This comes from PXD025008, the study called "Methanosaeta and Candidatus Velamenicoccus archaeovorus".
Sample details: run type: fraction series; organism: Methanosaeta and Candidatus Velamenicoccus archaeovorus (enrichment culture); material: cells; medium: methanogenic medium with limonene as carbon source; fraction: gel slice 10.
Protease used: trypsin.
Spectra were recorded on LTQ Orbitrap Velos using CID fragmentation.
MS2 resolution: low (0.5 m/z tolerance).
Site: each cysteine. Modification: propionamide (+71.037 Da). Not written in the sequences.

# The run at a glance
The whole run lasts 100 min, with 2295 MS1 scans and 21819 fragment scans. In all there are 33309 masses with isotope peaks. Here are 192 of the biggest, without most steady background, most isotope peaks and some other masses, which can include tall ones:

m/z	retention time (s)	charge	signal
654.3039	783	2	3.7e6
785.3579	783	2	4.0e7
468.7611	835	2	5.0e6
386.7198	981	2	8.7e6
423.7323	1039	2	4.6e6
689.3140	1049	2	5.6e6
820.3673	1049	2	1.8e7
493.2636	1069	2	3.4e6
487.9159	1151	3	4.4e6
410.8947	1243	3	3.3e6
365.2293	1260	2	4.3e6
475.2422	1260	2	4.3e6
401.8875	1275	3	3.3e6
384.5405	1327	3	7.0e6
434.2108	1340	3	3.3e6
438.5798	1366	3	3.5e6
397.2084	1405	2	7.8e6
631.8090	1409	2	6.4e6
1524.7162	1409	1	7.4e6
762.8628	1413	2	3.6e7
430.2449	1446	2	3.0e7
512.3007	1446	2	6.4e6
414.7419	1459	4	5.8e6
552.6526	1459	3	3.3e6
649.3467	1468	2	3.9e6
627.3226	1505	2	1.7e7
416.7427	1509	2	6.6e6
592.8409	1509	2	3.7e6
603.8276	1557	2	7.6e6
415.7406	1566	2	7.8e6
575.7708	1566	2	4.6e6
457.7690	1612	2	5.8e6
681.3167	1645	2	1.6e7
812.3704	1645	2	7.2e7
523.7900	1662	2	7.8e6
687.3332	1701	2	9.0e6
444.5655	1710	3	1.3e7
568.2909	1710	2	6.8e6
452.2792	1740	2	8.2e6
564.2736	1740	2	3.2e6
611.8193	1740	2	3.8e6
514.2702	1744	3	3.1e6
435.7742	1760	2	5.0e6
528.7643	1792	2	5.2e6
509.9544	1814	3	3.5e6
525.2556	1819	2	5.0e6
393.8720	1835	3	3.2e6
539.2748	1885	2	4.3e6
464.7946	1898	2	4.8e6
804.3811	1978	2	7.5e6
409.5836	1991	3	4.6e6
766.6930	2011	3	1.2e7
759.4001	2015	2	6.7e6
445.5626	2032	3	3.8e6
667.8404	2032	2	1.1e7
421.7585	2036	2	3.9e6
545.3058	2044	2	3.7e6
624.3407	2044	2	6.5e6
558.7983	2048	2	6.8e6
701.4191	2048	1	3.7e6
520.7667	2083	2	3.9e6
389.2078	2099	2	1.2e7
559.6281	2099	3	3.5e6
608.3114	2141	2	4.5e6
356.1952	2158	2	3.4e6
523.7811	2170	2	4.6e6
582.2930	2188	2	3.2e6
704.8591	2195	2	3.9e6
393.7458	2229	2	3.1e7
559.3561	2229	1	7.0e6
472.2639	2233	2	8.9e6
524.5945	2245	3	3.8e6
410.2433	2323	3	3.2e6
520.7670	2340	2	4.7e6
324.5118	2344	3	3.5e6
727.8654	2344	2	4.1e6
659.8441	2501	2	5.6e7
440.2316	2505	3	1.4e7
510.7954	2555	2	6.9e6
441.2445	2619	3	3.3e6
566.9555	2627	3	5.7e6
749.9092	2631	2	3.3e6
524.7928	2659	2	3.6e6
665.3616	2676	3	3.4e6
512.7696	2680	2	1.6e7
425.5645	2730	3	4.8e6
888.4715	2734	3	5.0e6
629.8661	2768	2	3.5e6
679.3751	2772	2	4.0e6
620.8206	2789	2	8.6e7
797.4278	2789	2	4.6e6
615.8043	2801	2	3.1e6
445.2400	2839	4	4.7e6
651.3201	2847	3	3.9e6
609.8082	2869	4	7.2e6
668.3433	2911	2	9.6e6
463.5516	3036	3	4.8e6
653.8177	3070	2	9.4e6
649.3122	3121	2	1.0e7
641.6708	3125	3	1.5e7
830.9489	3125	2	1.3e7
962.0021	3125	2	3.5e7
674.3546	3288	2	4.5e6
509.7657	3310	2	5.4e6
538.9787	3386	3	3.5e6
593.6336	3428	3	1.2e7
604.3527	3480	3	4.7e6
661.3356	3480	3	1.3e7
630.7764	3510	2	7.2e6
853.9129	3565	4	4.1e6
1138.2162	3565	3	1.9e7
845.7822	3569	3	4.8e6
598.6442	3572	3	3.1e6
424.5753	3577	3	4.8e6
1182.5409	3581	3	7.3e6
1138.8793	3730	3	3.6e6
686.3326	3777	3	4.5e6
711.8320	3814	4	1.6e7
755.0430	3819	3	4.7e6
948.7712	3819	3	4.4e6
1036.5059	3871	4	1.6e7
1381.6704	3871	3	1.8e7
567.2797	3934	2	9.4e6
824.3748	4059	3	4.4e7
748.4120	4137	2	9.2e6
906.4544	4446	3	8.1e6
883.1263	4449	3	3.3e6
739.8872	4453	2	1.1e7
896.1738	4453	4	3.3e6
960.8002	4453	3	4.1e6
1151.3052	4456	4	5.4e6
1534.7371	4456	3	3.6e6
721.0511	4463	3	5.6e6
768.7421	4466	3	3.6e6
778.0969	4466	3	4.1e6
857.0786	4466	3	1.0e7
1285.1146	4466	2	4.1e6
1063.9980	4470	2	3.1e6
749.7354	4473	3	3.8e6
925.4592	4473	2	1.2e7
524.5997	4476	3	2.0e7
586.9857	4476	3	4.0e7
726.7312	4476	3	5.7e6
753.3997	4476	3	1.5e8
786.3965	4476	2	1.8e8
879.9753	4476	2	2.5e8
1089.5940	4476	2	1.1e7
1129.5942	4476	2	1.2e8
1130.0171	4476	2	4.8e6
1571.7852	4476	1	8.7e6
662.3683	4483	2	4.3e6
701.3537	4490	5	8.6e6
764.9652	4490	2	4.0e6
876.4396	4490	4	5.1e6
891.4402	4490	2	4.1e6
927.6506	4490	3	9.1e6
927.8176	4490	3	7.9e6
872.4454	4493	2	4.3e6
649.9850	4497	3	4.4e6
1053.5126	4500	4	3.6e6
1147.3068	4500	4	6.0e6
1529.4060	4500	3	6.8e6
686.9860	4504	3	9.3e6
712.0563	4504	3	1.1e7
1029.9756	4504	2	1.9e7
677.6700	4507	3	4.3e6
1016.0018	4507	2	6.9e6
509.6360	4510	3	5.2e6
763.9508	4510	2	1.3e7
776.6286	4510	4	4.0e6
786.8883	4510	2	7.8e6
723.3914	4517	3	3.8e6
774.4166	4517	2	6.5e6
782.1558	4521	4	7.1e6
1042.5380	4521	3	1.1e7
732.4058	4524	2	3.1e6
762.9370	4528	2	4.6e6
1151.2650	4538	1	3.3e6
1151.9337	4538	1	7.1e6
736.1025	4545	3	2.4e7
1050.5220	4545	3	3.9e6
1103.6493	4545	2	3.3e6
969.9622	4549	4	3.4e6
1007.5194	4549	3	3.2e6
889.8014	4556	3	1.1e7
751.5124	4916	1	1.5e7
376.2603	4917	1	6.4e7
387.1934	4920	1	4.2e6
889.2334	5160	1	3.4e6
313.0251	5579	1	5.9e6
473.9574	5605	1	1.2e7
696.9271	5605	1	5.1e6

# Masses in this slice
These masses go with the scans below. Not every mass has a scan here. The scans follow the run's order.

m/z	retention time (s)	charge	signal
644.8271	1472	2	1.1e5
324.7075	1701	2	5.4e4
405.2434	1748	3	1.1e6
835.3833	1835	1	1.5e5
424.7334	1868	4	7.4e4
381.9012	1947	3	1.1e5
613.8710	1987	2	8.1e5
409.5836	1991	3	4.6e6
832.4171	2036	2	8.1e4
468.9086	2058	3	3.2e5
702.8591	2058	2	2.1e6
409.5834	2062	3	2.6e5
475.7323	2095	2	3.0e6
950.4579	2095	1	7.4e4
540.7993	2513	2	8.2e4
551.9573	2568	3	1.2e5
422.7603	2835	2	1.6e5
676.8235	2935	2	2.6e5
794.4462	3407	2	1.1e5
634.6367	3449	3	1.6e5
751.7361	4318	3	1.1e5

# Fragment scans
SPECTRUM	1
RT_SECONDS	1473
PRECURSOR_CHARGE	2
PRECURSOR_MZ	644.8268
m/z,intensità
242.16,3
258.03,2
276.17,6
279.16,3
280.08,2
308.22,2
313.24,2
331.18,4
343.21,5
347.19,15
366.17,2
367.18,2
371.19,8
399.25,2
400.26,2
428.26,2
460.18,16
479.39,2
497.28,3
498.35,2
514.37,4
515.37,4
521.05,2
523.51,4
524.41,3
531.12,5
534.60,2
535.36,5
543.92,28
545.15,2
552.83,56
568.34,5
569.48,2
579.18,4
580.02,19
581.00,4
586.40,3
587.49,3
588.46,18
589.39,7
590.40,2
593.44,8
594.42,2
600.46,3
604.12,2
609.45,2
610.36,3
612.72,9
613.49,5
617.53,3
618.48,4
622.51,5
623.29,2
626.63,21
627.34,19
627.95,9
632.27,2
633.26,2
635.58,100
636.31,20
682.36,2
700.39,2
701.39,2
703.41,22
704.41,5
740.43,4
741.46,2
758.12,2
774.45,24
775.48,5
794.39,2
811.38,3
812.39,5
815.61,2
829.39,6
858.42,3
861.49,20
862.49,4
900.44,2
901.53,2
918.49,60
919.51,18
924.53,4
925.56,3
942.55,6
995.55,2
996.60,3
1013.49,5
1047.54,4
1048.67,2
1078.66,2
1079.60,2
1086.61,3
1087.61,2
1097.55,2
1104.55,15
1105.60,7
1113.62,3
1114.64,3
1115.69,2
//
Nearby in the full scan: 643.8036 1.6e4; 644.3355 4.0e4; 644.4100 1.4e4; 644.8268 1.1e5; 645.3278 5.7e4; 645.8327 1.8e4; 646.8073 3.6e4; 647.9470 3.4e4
Interpretation: LAGEGSANELATR
Confidence: 99%
Peak assignments:
242.16: b(3)
276.17: y(2)
347.19: y(3)
371.19: b(4)
400.26: a(5)
428.26: b(5)
460.18: y(4) or y(9)++
497.28: b(6)-H2O
543.92: y(11)-H2O++
552.83: y(11)++
568.34: b(7)-H2O
569.48: b(7)-H2O isotope
586.40: b(7)
588.46: y(12)++
589.39: y(5)
590.40: y(5) isotope
635.58: prec-H2O++
682.36: b(8)-H2O
700.39: b(8)
703.41: y(6)
704.41: y(6) isotope
774.45: y(7)
775.48: y(7) isotope
811.38: b(9)-H2O
812.39: b(9)-NH3
829.39: b(9)
861.49: y(8)
862.49: y(8) isotope
900.44: y(9)-H2O
918.49: y(9)
919.51: y(9) isotope
924.53: b(10)-H2O
942.55: b(10)
1013.49: b(11)
1047.54: y(10)
1048.67: y(10) isotope
1104.55: y(11)
1105.60: y(11) isotope
1114.64: b(12)
1115.69: b(12) isotope

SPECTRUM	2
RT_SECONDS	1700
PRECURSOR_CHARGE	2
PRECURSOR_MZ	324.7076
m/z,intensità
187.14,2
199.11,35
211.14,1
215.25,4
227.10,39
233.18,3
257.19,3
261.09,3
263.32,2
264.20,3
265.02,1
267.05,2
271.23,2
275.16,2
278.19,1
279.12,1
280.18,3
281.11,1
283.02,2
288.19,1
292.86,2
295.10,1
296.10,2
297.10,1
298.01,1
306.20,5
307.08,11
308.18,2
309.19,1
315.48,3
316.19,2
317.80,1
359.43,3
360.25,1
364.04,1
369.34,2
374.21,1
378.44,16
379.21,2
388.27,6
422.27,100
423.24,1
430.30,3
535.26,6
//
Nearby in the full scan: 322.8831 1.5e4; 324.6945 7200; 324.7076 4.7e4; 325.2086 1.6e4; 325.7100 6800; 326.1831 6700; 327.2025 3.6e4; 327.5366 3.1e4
Interpretation: not identified

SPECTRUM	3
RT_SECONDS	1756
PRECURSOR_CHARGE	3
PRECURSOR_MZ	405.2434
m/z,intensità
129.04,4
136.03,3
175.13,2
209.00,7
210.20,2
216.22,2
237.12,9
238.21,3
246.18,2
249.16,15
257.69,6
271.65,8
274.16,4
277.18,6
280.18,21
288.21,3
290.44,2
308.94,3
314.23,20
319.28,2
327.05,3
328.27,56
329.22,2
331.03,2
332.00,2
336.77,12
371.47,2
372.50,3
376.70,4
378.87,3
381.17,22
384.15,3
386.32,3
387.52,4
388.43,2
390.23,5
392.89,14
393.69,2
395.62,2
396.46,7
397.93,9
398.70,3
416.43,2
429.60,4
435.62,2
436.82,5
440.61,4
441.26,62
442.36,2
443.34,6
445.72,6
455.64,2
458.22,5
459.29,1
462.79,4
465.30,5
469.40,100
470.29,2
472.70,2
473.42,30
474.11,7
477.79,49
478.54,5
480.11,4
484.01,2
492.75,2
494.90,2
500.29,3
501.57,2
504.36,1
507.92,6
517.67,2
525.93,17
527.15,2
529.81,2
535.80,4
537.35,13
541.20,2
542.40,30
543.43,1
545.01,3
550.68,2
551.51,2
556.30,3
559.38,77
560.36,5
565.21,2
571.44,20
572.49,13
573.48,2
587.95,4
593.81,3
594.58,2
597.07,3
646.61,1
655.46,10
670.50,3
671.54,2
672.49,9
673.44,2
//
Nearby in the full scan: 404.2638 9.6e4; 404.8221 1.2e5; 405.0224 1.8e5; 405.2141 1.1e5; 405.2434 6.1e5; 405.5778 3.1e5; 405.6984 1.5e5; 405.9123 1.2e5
Interpretation: not identified

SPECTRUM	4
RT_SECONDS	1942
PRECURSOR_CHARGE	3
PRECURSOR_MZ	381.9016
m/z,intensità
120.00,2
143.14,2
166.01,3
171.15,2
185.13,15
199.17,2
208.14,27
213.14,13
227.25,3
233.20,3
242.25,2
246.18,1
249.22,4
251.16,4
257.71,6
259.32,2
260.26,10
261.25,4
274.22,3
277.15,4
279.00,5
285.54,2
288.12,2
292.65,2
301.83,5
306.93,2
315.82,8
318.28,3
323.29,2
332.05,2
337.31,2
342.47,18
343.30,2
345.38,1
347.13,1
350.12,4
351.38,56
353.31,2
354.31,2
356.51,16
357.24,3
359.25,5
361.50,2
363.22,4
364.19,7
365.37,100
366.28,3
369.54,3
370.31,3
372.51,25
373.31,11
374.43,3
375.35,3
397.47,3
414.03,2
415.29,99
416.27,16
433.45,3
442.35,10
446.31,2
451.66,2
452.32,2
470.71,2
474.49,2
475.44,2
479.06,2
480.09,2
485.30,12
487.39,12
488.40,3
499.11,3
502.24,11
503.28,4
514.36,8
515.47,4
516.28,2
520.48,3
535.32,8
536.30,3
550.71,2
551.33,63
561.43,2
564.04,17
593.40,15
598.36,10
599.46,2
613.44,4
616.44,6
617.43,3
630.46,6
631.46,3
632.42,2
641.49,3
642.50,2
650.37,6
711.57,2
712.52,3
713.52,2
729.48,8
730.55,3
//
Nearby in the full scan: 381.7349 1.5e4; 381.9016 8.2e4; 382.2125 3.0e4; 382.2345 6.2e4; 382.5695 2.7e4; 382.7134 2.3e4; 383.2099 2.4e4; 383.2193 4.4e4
Interpretation: QKLFIVPGNK
Confidence: 80%
Peak assignments:
208.14: y(4)++
318.28: y(3)
356.51: b(6)-H2O++
365.37: b(6)++
370.31: b(3)
415.29: y(4)
416.27: y(4) isotope
442.35: b(8)++
514.36: y(5)
630.46: b(5)
631.46: b(5) isotope
729.48: b(6)
730.55: b(6) isotope

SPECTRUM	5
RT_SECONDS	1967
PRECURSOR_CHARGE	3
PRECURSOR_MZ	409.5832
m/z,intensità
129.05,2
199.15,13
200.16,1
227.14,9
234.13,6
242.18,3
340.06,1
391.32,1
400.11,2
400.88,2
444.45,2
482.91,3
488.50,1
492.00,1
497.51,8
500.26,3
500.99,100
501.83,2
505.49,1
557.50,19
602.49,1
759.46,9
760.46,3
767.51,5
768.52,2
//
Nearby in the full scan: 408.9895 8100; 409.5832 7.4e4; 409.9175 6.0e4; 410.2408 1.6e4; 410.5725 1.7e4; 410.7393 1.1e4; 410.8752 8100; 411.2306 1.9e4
Interpretation: IILKPLEADSK
Confidence: 99%
Peak assignments:
199.15: a(2)
227.14: b(2)
234.13: y(2)
444.45: y(8)++
497.51: b(9)++
500.99: y(9)++
557.50: y(10)++
759.46: y(7)
760.46: y(7) isotope

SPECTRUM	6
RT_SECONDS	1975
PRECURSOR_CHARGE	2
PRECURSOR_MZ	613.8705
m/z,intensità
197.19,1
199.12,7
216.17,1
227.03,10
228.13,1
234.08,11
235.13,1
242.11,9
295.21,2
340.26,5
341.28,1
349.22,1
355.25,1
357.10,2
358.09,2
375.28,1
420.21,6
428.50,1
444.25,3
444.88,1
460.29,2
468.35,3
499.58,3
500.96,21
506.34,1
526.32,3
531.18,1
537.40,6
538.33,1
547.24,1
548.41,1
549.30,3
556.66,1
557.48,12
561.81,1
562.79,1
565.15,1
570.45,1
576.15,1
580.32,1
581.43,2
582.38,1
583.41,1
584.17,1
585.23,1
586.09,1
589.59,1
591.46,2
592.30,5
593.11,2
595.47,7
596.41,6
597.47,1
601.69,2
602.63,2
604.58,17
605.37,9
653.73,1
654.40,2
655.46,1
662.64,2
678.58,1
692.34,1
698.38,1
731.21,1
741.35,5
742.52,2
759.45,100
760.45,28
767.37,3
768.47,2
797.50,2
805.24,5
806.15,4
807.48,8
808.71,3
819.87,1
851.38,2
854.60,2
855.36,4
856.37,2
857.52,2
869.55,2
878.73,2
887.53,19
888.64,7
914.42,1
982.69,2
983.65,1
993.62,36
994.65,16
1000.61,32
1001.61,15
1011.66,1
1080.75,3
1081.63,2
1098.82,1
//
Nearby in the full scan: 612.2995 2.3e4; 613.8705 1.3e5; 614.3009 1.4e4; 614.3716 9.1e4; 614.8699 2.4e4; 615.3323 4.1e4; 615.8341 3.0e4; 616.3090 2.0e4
The same neutral mass as scan 5, at another charge and at about the same time. The peaks in common include scan 5's b(2), y(2), y(7), y(8)++, y(9)++ and y(10)++.
Interpretation: IILKPLEADSK
Confidence: 99%
Peak assignments:
199.12: a(2)
227.03: b(2)
234.08: y(2)
340.26: b(3)
420.21: y(4)
444.25: y(8)++
468.35: b(4)
500.96: y(9)++
537.40: a(5)
549.30: y(5)
557.48: y(10)++
604.58: prec-H2O++
741.35: y(7)-H2O
742.52: y(7)-H2O isotope
759.45: y(7)
760.45: y(7) isotope
807.48: b(7)
887.53: y(8)
888.64: y(8) isotope
982.69: y(9)-H2O
983.65: y(9)-H2O isotope
993.62: b(9)
994.65: b(9) isotope
1000.61: y(9)
1001.61: y(9) isotope
1080.75: b(10)
1081.63: b(10) isotope

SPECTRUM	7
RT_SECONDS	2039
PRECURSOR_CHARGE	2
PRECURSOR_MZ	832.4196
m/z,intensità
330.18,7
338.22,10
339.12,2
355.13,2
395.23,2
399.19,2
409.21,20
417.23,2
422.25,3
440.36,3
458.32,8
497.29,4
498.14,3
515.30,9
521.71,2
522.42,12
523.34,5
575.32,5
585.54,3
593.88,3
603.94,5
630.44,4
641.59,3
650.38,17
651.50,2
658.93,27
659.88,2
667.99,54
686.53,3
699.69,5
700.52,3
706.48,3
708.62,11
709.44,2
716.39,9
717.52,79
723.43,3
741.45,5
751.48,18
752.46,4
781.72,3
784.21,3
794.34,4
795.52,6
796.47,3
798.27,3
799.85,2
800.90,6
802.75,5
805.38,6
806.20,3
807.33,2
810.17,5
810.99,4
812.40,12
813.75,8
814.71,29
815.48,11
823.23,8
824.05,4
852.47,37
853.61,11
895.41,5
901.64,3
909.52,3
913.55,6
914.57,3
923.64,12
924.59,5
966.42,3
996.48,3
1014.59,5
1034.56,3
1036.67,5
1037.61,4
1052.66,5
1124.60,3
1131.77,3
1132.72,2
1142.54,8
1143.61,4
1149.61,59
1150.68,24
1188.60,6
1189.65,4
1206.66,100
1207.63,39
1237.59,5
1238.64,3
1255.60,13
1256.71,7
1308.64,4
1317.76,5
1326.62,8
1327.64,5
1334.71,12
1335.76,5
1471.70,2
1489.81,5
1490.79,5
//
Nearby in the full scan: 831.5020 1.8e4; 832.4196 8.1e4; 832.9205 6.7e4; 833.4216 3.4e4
Interpretation: TEVQGPEATTQIAYR
Confidence: 99%
Peak assignments:
330.18: b(3)
338.22: y(2)
409.21: y(3)
458.32: b(4)
497.29: b(5)-H2O
515.30: b(5)
522.42: y(4)
523.34: y(4) isotope
650.38: y(5)
651.50: y(5) isotope
658.93: y(12)-H2O++
667.99: y(12)++
708.62: y(13)-H2O++
717.52: y(13)++
723.43: b(7)-H2O
741.45: b(7)
751.48: y(6)
752.46: y(6) isotope
794.34: b(8)-H2O
812.40: b(8)
852.47: y(7)
853.61: y(7) isotope
895.41: b(9)-H2O
913.55: b(9)
914.57: b(9) isotope
923.64: y(8)
924.59: y(8) isotope
996.48: b(10)-H2O
1014.59: b(10)
1034.56: y(9)-H2O
1052.66: y(9)
1124.60: b(11)-H2O
1142.54: b(11)
1143.61: b(11) isotope
1149.61: y(10)
1150.68: y(10) isotope
1188.60: y(11)-H2O
1206.66: y(11)
1207.63: y(11) isotope
1237.59: b(12)-H2O
1255.60: b(12)
1256.71: b(12) isotope
1308.64: b(13)-H2O
1317.76: y(12)-NH3
1326.62: b(13)
1327.64: b(13) isotope
1334.71: y(12)
1335.76: y(12) isotope
1471.70: b(14)-H2O
1489.81: b(14)
1490.79: b(14) isotope

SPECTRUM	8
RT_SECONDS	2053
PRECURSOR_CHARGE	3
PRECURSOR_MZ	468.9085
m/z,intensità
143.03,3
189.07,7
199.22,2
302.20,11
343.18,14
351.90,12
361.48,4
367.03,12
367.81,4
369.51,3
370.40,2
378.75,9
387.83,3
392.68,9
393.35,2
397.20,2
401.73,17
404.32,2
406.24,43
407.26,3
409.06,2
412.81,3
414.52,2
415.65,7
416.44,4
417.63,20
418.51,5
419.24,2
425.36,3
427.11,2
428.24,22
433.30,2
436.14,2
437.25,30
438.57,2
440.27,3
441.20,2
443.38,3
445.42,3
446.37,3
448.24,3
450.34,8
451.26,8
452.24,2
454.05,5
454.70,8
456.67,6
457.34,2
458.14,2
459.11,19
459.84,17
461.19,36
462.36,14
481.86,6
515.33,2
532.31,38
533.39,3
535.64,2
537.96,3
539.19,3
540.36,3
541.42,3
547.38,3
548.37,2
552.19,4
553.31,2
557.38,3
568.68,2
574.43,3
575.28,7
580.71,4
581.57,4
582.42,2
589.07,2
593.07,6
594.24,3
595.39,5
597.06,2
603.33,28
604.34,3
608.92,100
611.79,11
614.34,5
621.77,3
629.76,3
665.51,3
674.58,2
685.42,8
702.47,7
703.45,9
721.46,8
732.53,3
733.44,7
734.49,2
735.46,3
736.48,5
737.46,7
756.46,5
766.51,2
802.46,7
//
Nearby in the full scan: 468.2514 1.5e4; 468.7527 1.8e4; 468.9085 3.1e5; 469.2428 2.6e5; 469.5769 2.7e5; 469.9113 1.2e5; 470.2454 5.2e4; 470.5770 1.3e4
Interpretation: STPFAAQVAAGDAAK
Confidence: 99%
Peak assignments:
189.07: b(2)
302.20: y(7)++
351.90: y(8)++
392.68: b(8)-H2O++
401.73: b(8)++
404.32: y(4)
428.24: b(9)-H2O++
433.30: b(4)
437.25: b(9)++
461.19: y(5)
462.36: y(5) isotope
532.31: y(6)
533.39: y(6) isotope
575.28: b(6)
603.33: y(7)
604.34: y(7) isotope
608.92: y(13)++
685.42: y(8)-NH3 or b(7)-H2O
702.47: y(8)
703.45: b(7)
802.46: b(8)

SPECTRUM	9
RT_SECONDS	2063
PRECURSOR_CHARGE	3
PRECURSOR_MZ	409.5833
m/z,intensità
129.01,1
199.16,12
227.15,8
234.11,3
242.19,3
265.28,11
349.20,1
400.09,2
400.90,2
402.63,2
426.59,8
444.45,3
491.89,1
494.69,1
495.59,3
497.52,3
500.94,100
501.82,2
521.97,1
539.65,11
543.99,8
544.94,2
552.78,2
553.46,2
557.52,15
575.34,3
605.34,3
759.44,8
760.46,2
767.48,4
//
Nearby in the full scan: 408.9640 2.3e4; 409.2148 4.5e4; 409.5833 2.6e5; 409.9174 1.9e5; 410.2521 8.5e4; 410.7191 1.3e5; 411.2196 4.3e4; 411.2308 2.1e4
Same precursor as scan 5, but 2 min later. Recurring here: that scan's b(2), b(9)++, y(2), y(7), y(8)++, y(9)++ and y(10)++.
Interpretation: IILKPLEADSK
Confidence: 99%
Peak assignments:
199.16: a(2)
227.15: b(2)
234.11: y(2)
444.45: y(8)++
497.52: b(9)++
500.94: y(9)++
557.52: y(10)++
759.44: y(7)
760.46: y(7) isotope

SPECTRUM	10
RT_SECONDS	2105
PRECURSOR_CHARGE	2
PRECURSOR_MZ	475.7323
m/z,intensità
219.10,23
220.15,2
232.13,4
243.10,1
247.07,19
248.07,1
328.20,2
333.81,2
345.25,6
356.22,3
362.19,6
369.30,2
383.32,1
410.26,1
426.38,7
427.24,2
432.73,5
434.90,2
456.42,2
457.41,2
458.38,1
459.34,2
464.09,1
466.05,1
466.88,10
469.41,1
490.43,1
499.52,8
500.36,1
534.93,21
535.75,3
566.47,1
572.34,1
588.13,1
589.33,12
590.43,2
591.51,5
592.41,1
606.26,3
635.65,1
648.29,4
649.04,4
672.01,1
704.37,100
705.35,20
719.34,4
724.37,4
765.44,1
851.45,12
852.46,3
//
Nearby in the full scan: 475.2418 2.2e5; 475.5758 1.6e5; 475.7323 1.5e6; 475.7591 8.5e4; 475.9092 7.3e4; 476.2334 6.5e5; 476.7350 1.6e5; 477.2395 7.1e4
Interpretation: VFDDELGR
Confidence: 99%
Peak assignments:
219.10: a(2)
232.13: y(2)
247.07: b(2)
345.25: y(3)
362.19: b(3)
426.38: y(7)++
456.42: y(4)-H2O
466.88: prec-H2O++
589.33: y(5)
590.43: y(5) isotope
606.26: b(5)
704.37: y(6)
705.35: y(6) isotope
719.34: b(6)
851.45: y(7)
852.46: y(7) isotope

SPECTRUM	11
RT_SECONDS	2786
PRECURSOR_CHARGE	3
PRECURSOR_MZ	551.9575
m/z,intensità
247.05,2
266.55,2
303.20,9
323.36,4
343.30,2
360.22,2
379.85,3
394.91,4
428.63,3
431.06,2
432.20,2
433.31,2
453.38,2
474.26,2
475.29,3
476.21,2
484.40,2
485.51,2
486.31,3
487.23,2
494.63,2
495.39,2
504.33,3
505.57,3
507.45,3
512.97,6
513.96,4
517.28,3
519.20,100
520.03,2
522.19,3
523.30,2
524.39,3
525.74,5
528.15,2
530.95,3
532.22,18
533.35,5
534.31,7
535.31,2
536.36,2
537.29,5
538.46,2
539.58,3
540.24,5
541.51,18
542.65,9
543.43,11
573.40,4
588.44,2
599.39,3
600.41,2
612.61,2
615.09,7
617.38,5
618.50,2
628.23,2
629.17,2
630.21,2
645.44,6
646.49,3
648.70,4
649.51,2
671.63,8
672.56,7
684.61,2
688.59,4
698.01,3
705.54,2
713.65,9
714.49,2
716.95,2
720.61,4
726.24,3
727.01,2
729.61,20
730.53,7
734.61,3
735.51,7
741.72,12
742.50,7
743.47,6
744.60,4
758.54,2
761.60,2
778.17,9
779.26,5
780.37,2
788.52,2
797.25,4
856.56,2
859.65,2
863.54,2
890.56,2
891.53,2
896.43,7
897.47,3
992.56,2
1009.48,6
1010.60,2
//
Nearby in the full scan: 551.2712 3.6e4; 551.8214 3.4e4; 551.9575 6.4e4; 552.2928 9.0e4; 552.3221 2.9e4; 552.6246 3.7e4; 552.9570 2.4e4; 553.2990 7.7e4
Interpretation: VPDNFPPEIIGGDKR
Confidence: 99%
Peak assignments:
303.20: y(2)
475.29: y(4)
519.20: y(14)+++
532.22: y(5)
533.35: y(5) isotope
541.51: y(10)++
645.44: y(6)
646.49: y(6) isotope
671.63: y(12)++
729.61: y(13)++
778.17: y(14)++
896.43: b(8)
897.47: b(8) isotope
1009.48: b(9)
1010.60: b(9) isotope

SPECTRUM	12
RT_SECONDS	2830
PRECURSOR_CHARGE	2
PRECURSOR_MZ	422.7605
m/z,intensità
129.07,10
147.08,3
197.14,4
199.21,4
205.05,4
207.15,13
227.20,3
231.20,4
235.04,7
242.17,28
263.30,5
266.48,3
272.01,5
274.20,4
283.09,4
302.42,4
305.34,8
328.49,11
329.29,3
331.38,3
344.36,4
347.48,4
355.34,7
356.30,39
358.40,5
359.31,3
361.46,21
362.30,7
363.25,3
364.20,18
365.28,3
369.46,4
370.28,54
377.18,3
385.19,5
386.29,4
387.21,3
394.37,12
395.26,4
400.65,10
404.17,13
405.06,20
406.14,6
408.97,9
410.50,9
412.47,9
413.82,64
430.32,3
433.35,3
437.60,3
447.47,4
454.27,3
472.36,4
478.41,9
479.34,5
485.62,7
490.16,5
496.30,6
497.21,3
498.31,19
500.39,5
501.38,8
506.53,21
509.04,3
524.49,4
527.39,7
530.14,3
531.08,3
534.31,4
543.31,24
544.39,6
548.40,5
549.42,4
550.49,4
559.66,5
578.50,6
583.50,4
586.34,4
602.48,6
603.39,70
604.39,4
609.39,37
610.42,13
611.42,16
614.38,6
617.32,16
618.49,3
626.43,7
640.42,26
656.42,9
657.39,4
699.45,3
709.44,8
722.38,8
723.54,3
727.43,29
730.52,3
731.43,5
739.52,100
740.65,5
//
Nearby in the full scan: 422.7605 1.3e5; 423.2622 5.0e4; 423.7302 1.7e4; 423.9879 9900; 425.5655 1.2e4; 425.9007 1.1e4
Interpretation: LKIGDLVS
Confidence: 90%
Peak assignments:
205.05: y(2)
242.17: b(2)
355.34: b(3)
370.28: b(7)++
394.37: b(4)-H2O
412.47: b(4)
413.82: prec-H2O++
433.35: y(4)
527.39: b(5)
603.39: y(6)
604.39: y(6) isotope
640.42: b(6)
722.38: b(7)-NH3
723.54: b(7)-NH3 isotope
731.43: y(7)
739.52: b(7)
740.65: b(7) isotope

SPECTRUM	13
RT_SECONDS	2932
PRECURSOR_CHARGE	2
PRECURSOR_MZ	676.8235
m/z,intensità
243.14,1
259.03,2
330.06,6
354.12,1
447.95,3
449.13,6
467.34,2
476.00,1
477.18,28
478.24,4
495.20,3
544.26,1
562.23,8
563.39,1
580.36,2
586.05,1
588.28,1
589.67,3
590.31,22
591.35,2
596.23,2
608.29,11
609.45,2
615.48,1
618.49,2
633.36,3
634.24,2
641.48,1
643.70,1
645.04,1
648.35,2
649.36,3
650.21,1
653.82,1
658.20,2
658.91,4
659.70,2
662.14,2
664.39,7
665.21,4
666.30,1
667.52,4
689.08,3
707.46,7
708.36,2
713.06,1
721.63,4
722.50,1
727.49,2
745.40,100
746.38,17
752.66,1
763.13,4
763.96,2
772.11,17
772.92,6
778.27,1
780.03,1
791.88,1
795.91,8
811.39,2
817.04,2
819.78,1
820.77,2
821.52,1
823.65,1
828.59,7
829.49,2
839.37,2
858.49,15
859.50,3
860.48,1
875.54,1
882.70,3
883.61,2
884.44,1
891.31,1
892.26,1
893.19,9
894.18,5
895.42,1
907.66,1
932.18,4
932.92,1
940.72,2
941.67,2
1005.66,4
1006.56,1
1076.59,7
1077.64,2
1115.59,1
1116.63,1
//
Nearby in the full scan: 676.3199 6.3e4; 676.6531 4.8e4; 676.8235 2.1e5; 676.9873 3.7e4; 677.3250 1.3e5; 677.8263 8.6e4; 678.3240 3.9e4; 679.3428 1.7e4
Interpretation: EM[Oxidation]AFIPGLDSEK
Confidence: 99%
Peak assignments:
330.06: b(3)-H2O
467.34: a(4)
477.18: b(4)-H2O
478.24: y(4)
495.20: b(4)
590.31: b(5)-H2O
591.35: y(5)
608.29: b(5)
609.45: b(5) isotope
648.35: y(6)
745.40: y(7)
746.38: y(7) isotope
858.49: y(8)
859.50: y(8) isotope
1005.66: y(9)
1006.56: y(9) isotope
1076.59: y(10)
1077.64: y(10) isotope

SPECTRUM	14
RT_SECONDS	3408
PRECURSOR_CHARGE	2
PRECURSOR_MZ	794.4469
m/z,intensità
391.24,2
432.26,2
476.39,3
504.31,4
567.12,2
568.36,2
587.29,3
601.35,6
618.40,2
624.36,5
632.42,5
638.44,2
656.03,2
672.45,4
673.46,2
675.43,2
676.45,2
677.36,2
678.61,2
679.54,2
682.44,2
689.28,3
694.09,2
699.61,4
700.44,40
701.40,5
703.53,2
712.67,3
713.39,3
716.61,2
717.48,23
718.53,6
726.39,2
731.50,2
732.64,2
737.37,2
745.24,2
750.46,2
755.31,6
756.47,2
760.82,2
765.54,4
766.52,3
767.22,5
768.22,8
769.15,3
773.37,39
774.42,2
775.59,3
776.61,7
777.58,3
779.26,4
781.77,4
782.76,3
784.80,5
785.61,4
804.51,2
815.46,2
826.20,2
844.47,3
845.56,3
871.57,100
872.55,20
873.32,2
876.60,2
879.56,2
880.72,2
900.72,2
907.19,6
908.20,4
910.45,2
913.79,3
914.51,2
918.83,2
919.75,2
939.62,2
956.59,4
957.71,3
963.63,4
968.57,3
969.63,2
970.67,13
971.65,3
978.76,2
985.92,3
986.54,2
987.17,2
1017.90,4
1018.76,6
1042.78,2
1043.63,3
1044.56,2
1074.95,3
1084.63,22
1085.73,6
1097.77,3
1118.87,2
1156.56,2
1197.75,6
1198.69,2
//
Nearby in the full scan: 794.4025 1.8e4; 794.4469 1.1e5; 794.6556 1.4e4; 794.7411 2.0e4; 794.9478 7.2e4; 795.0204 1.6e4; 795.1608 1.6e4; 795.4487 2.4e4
Interpretation: GGYLLNVPAASISVAR
Confidence: 99%
Peak assignments:
391.24: b(4)
476.39: a(5)
504.31: b(5)
601.35: b(6)-NH3
632.42: y(6)
700.44: b(7)-NH3
701.40: b(7)-NH3 isotope
703.53: y(7)
717.48: b(7)
718.53: b(7) isotope
871.57: y(9)
872.55: y(9) isotope
939.62: b(10)-NH3
956.59: b(10)
957.71: b(10) isotope
970.67: y(10)
971.65: y(10) isotope
1043.63: b(11)
1044.56: b(11) isotope
1084.63: y(11)
1085.73: y(11) isotope
1197.75: y(12)
1198.69: y(12) isotope

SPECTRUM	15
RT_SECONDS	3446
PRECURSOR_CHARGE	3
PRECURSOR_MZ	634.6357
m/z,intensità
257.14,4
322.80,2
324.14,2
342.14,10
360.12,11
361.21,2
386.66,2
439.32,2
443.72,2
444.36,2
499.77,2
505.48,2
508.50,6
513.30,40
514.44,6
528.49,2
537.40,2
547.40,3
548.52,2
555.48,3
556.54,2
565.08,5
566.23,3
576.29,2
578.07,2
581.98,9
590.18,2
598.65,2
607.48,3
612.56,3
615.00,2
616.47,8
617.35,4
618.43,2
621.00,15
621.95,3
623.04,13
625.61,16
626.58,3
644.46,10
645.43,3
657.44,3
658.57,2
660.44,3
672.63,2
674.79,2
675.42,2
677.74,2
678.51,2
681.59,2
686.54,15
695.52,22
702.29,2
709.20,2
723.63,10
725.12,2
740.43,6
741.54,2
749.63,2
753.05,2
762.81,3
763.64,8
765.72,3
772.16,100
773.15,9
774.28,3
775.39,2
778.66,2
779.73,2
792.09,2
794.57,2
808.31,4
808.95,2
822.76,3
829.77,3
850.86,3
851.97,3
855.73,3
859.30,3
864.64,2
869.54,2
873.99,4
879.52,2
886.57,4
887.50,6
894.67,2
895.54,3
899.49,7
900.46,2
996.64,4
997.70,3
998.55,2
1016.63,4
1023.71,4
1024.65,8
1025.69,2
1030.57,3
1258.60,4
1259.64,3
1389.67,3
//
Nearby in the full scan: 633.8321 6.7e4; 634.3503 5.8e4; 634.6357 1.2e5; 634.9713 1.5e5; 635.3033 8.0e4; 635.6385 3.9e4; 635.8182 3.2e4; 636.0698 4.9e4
Interpretation: not identified

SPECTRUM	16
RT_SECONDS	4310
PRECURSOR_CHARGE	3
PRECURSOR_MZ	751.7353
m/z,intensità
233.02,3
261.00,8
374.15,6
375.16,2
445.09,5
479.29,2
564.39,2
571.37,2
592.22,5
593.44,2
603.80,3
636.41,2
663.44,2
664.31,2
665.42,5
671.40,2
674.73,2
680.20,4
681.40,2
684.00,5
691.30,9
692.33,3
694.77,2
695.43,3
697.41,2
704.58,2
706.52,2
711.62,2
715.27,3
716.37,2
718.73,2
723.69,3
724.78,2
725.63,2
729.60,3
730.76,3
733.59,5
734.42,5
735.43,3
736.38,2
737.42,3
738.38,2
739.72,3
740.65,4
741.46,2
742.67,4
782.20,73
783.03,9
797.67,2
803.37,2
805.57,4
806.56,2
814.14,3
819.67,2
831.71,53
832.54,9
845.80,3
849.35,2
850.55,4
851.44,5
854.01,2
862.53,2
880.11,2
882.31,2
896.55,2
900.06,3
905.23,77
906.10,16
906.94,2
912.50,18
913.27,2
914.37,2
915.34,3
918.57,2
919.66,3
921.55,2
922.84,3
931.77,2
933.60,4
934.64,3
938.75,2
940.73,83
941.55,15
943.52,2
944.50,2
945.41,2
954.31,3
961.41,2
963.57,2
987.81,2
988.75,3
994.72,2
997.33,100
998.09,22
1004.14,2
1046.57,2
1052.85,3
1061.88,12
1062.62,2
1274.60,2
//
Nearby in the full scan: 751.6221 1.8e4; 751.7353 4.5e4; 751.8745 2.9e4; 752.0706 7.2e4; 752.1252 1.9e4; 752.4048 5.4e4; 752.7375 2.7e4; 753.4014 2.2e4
Interpretation: MEIAFVGGSESVLGFNLAGVKK
Confidence: 99%
Peak assignments:
233.02: a(2)
261.00: b(2)
445.09: b(4)
592.22: b(5)
691.30: b(6)
692.33: b(6) isotope
782.20: y(16)++
831.71: y(17)++
905.23: y(18)++
933.60: y(9)
940.73: y(19)++ or b(19)++
997.33: y(20)++
1046.57: y(10)
1061.88: y(21)++

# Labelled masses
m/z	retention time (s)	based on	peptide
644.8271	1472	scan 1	LAGEGSANELATR
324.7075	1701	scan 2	no label
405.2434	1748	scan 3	no label
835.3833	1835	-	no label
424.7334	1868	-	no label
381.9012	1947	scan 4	QKLFIVPGNK (uncertain)
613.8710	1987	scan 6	IILKPLEADSK
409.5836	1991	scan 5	IILKPLEADSK
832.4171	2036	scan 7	TEVQGPEATTQIAYR
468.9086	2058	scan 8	STPFAAQVAAGDAAK
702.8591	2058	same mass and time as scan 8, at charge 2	STPFAAQVAAGDAAK
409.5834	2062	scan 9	IILKPLEADSK
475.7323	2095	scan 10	VFDDELGR
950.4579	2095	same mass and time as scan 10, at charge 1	VFDDELGR
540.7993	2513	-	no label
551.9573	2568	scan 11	VPDNFPPEIIGGDKR
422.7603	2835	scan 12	LKIGDLVS
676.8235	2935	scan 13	EM[Oxidation]AFIPGLDSEK
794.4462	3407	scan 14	GGYLLNVPAASISVAR
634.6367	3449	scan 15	no label
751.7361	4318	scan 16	MEIAFVGGSESVLGFNLAGVKK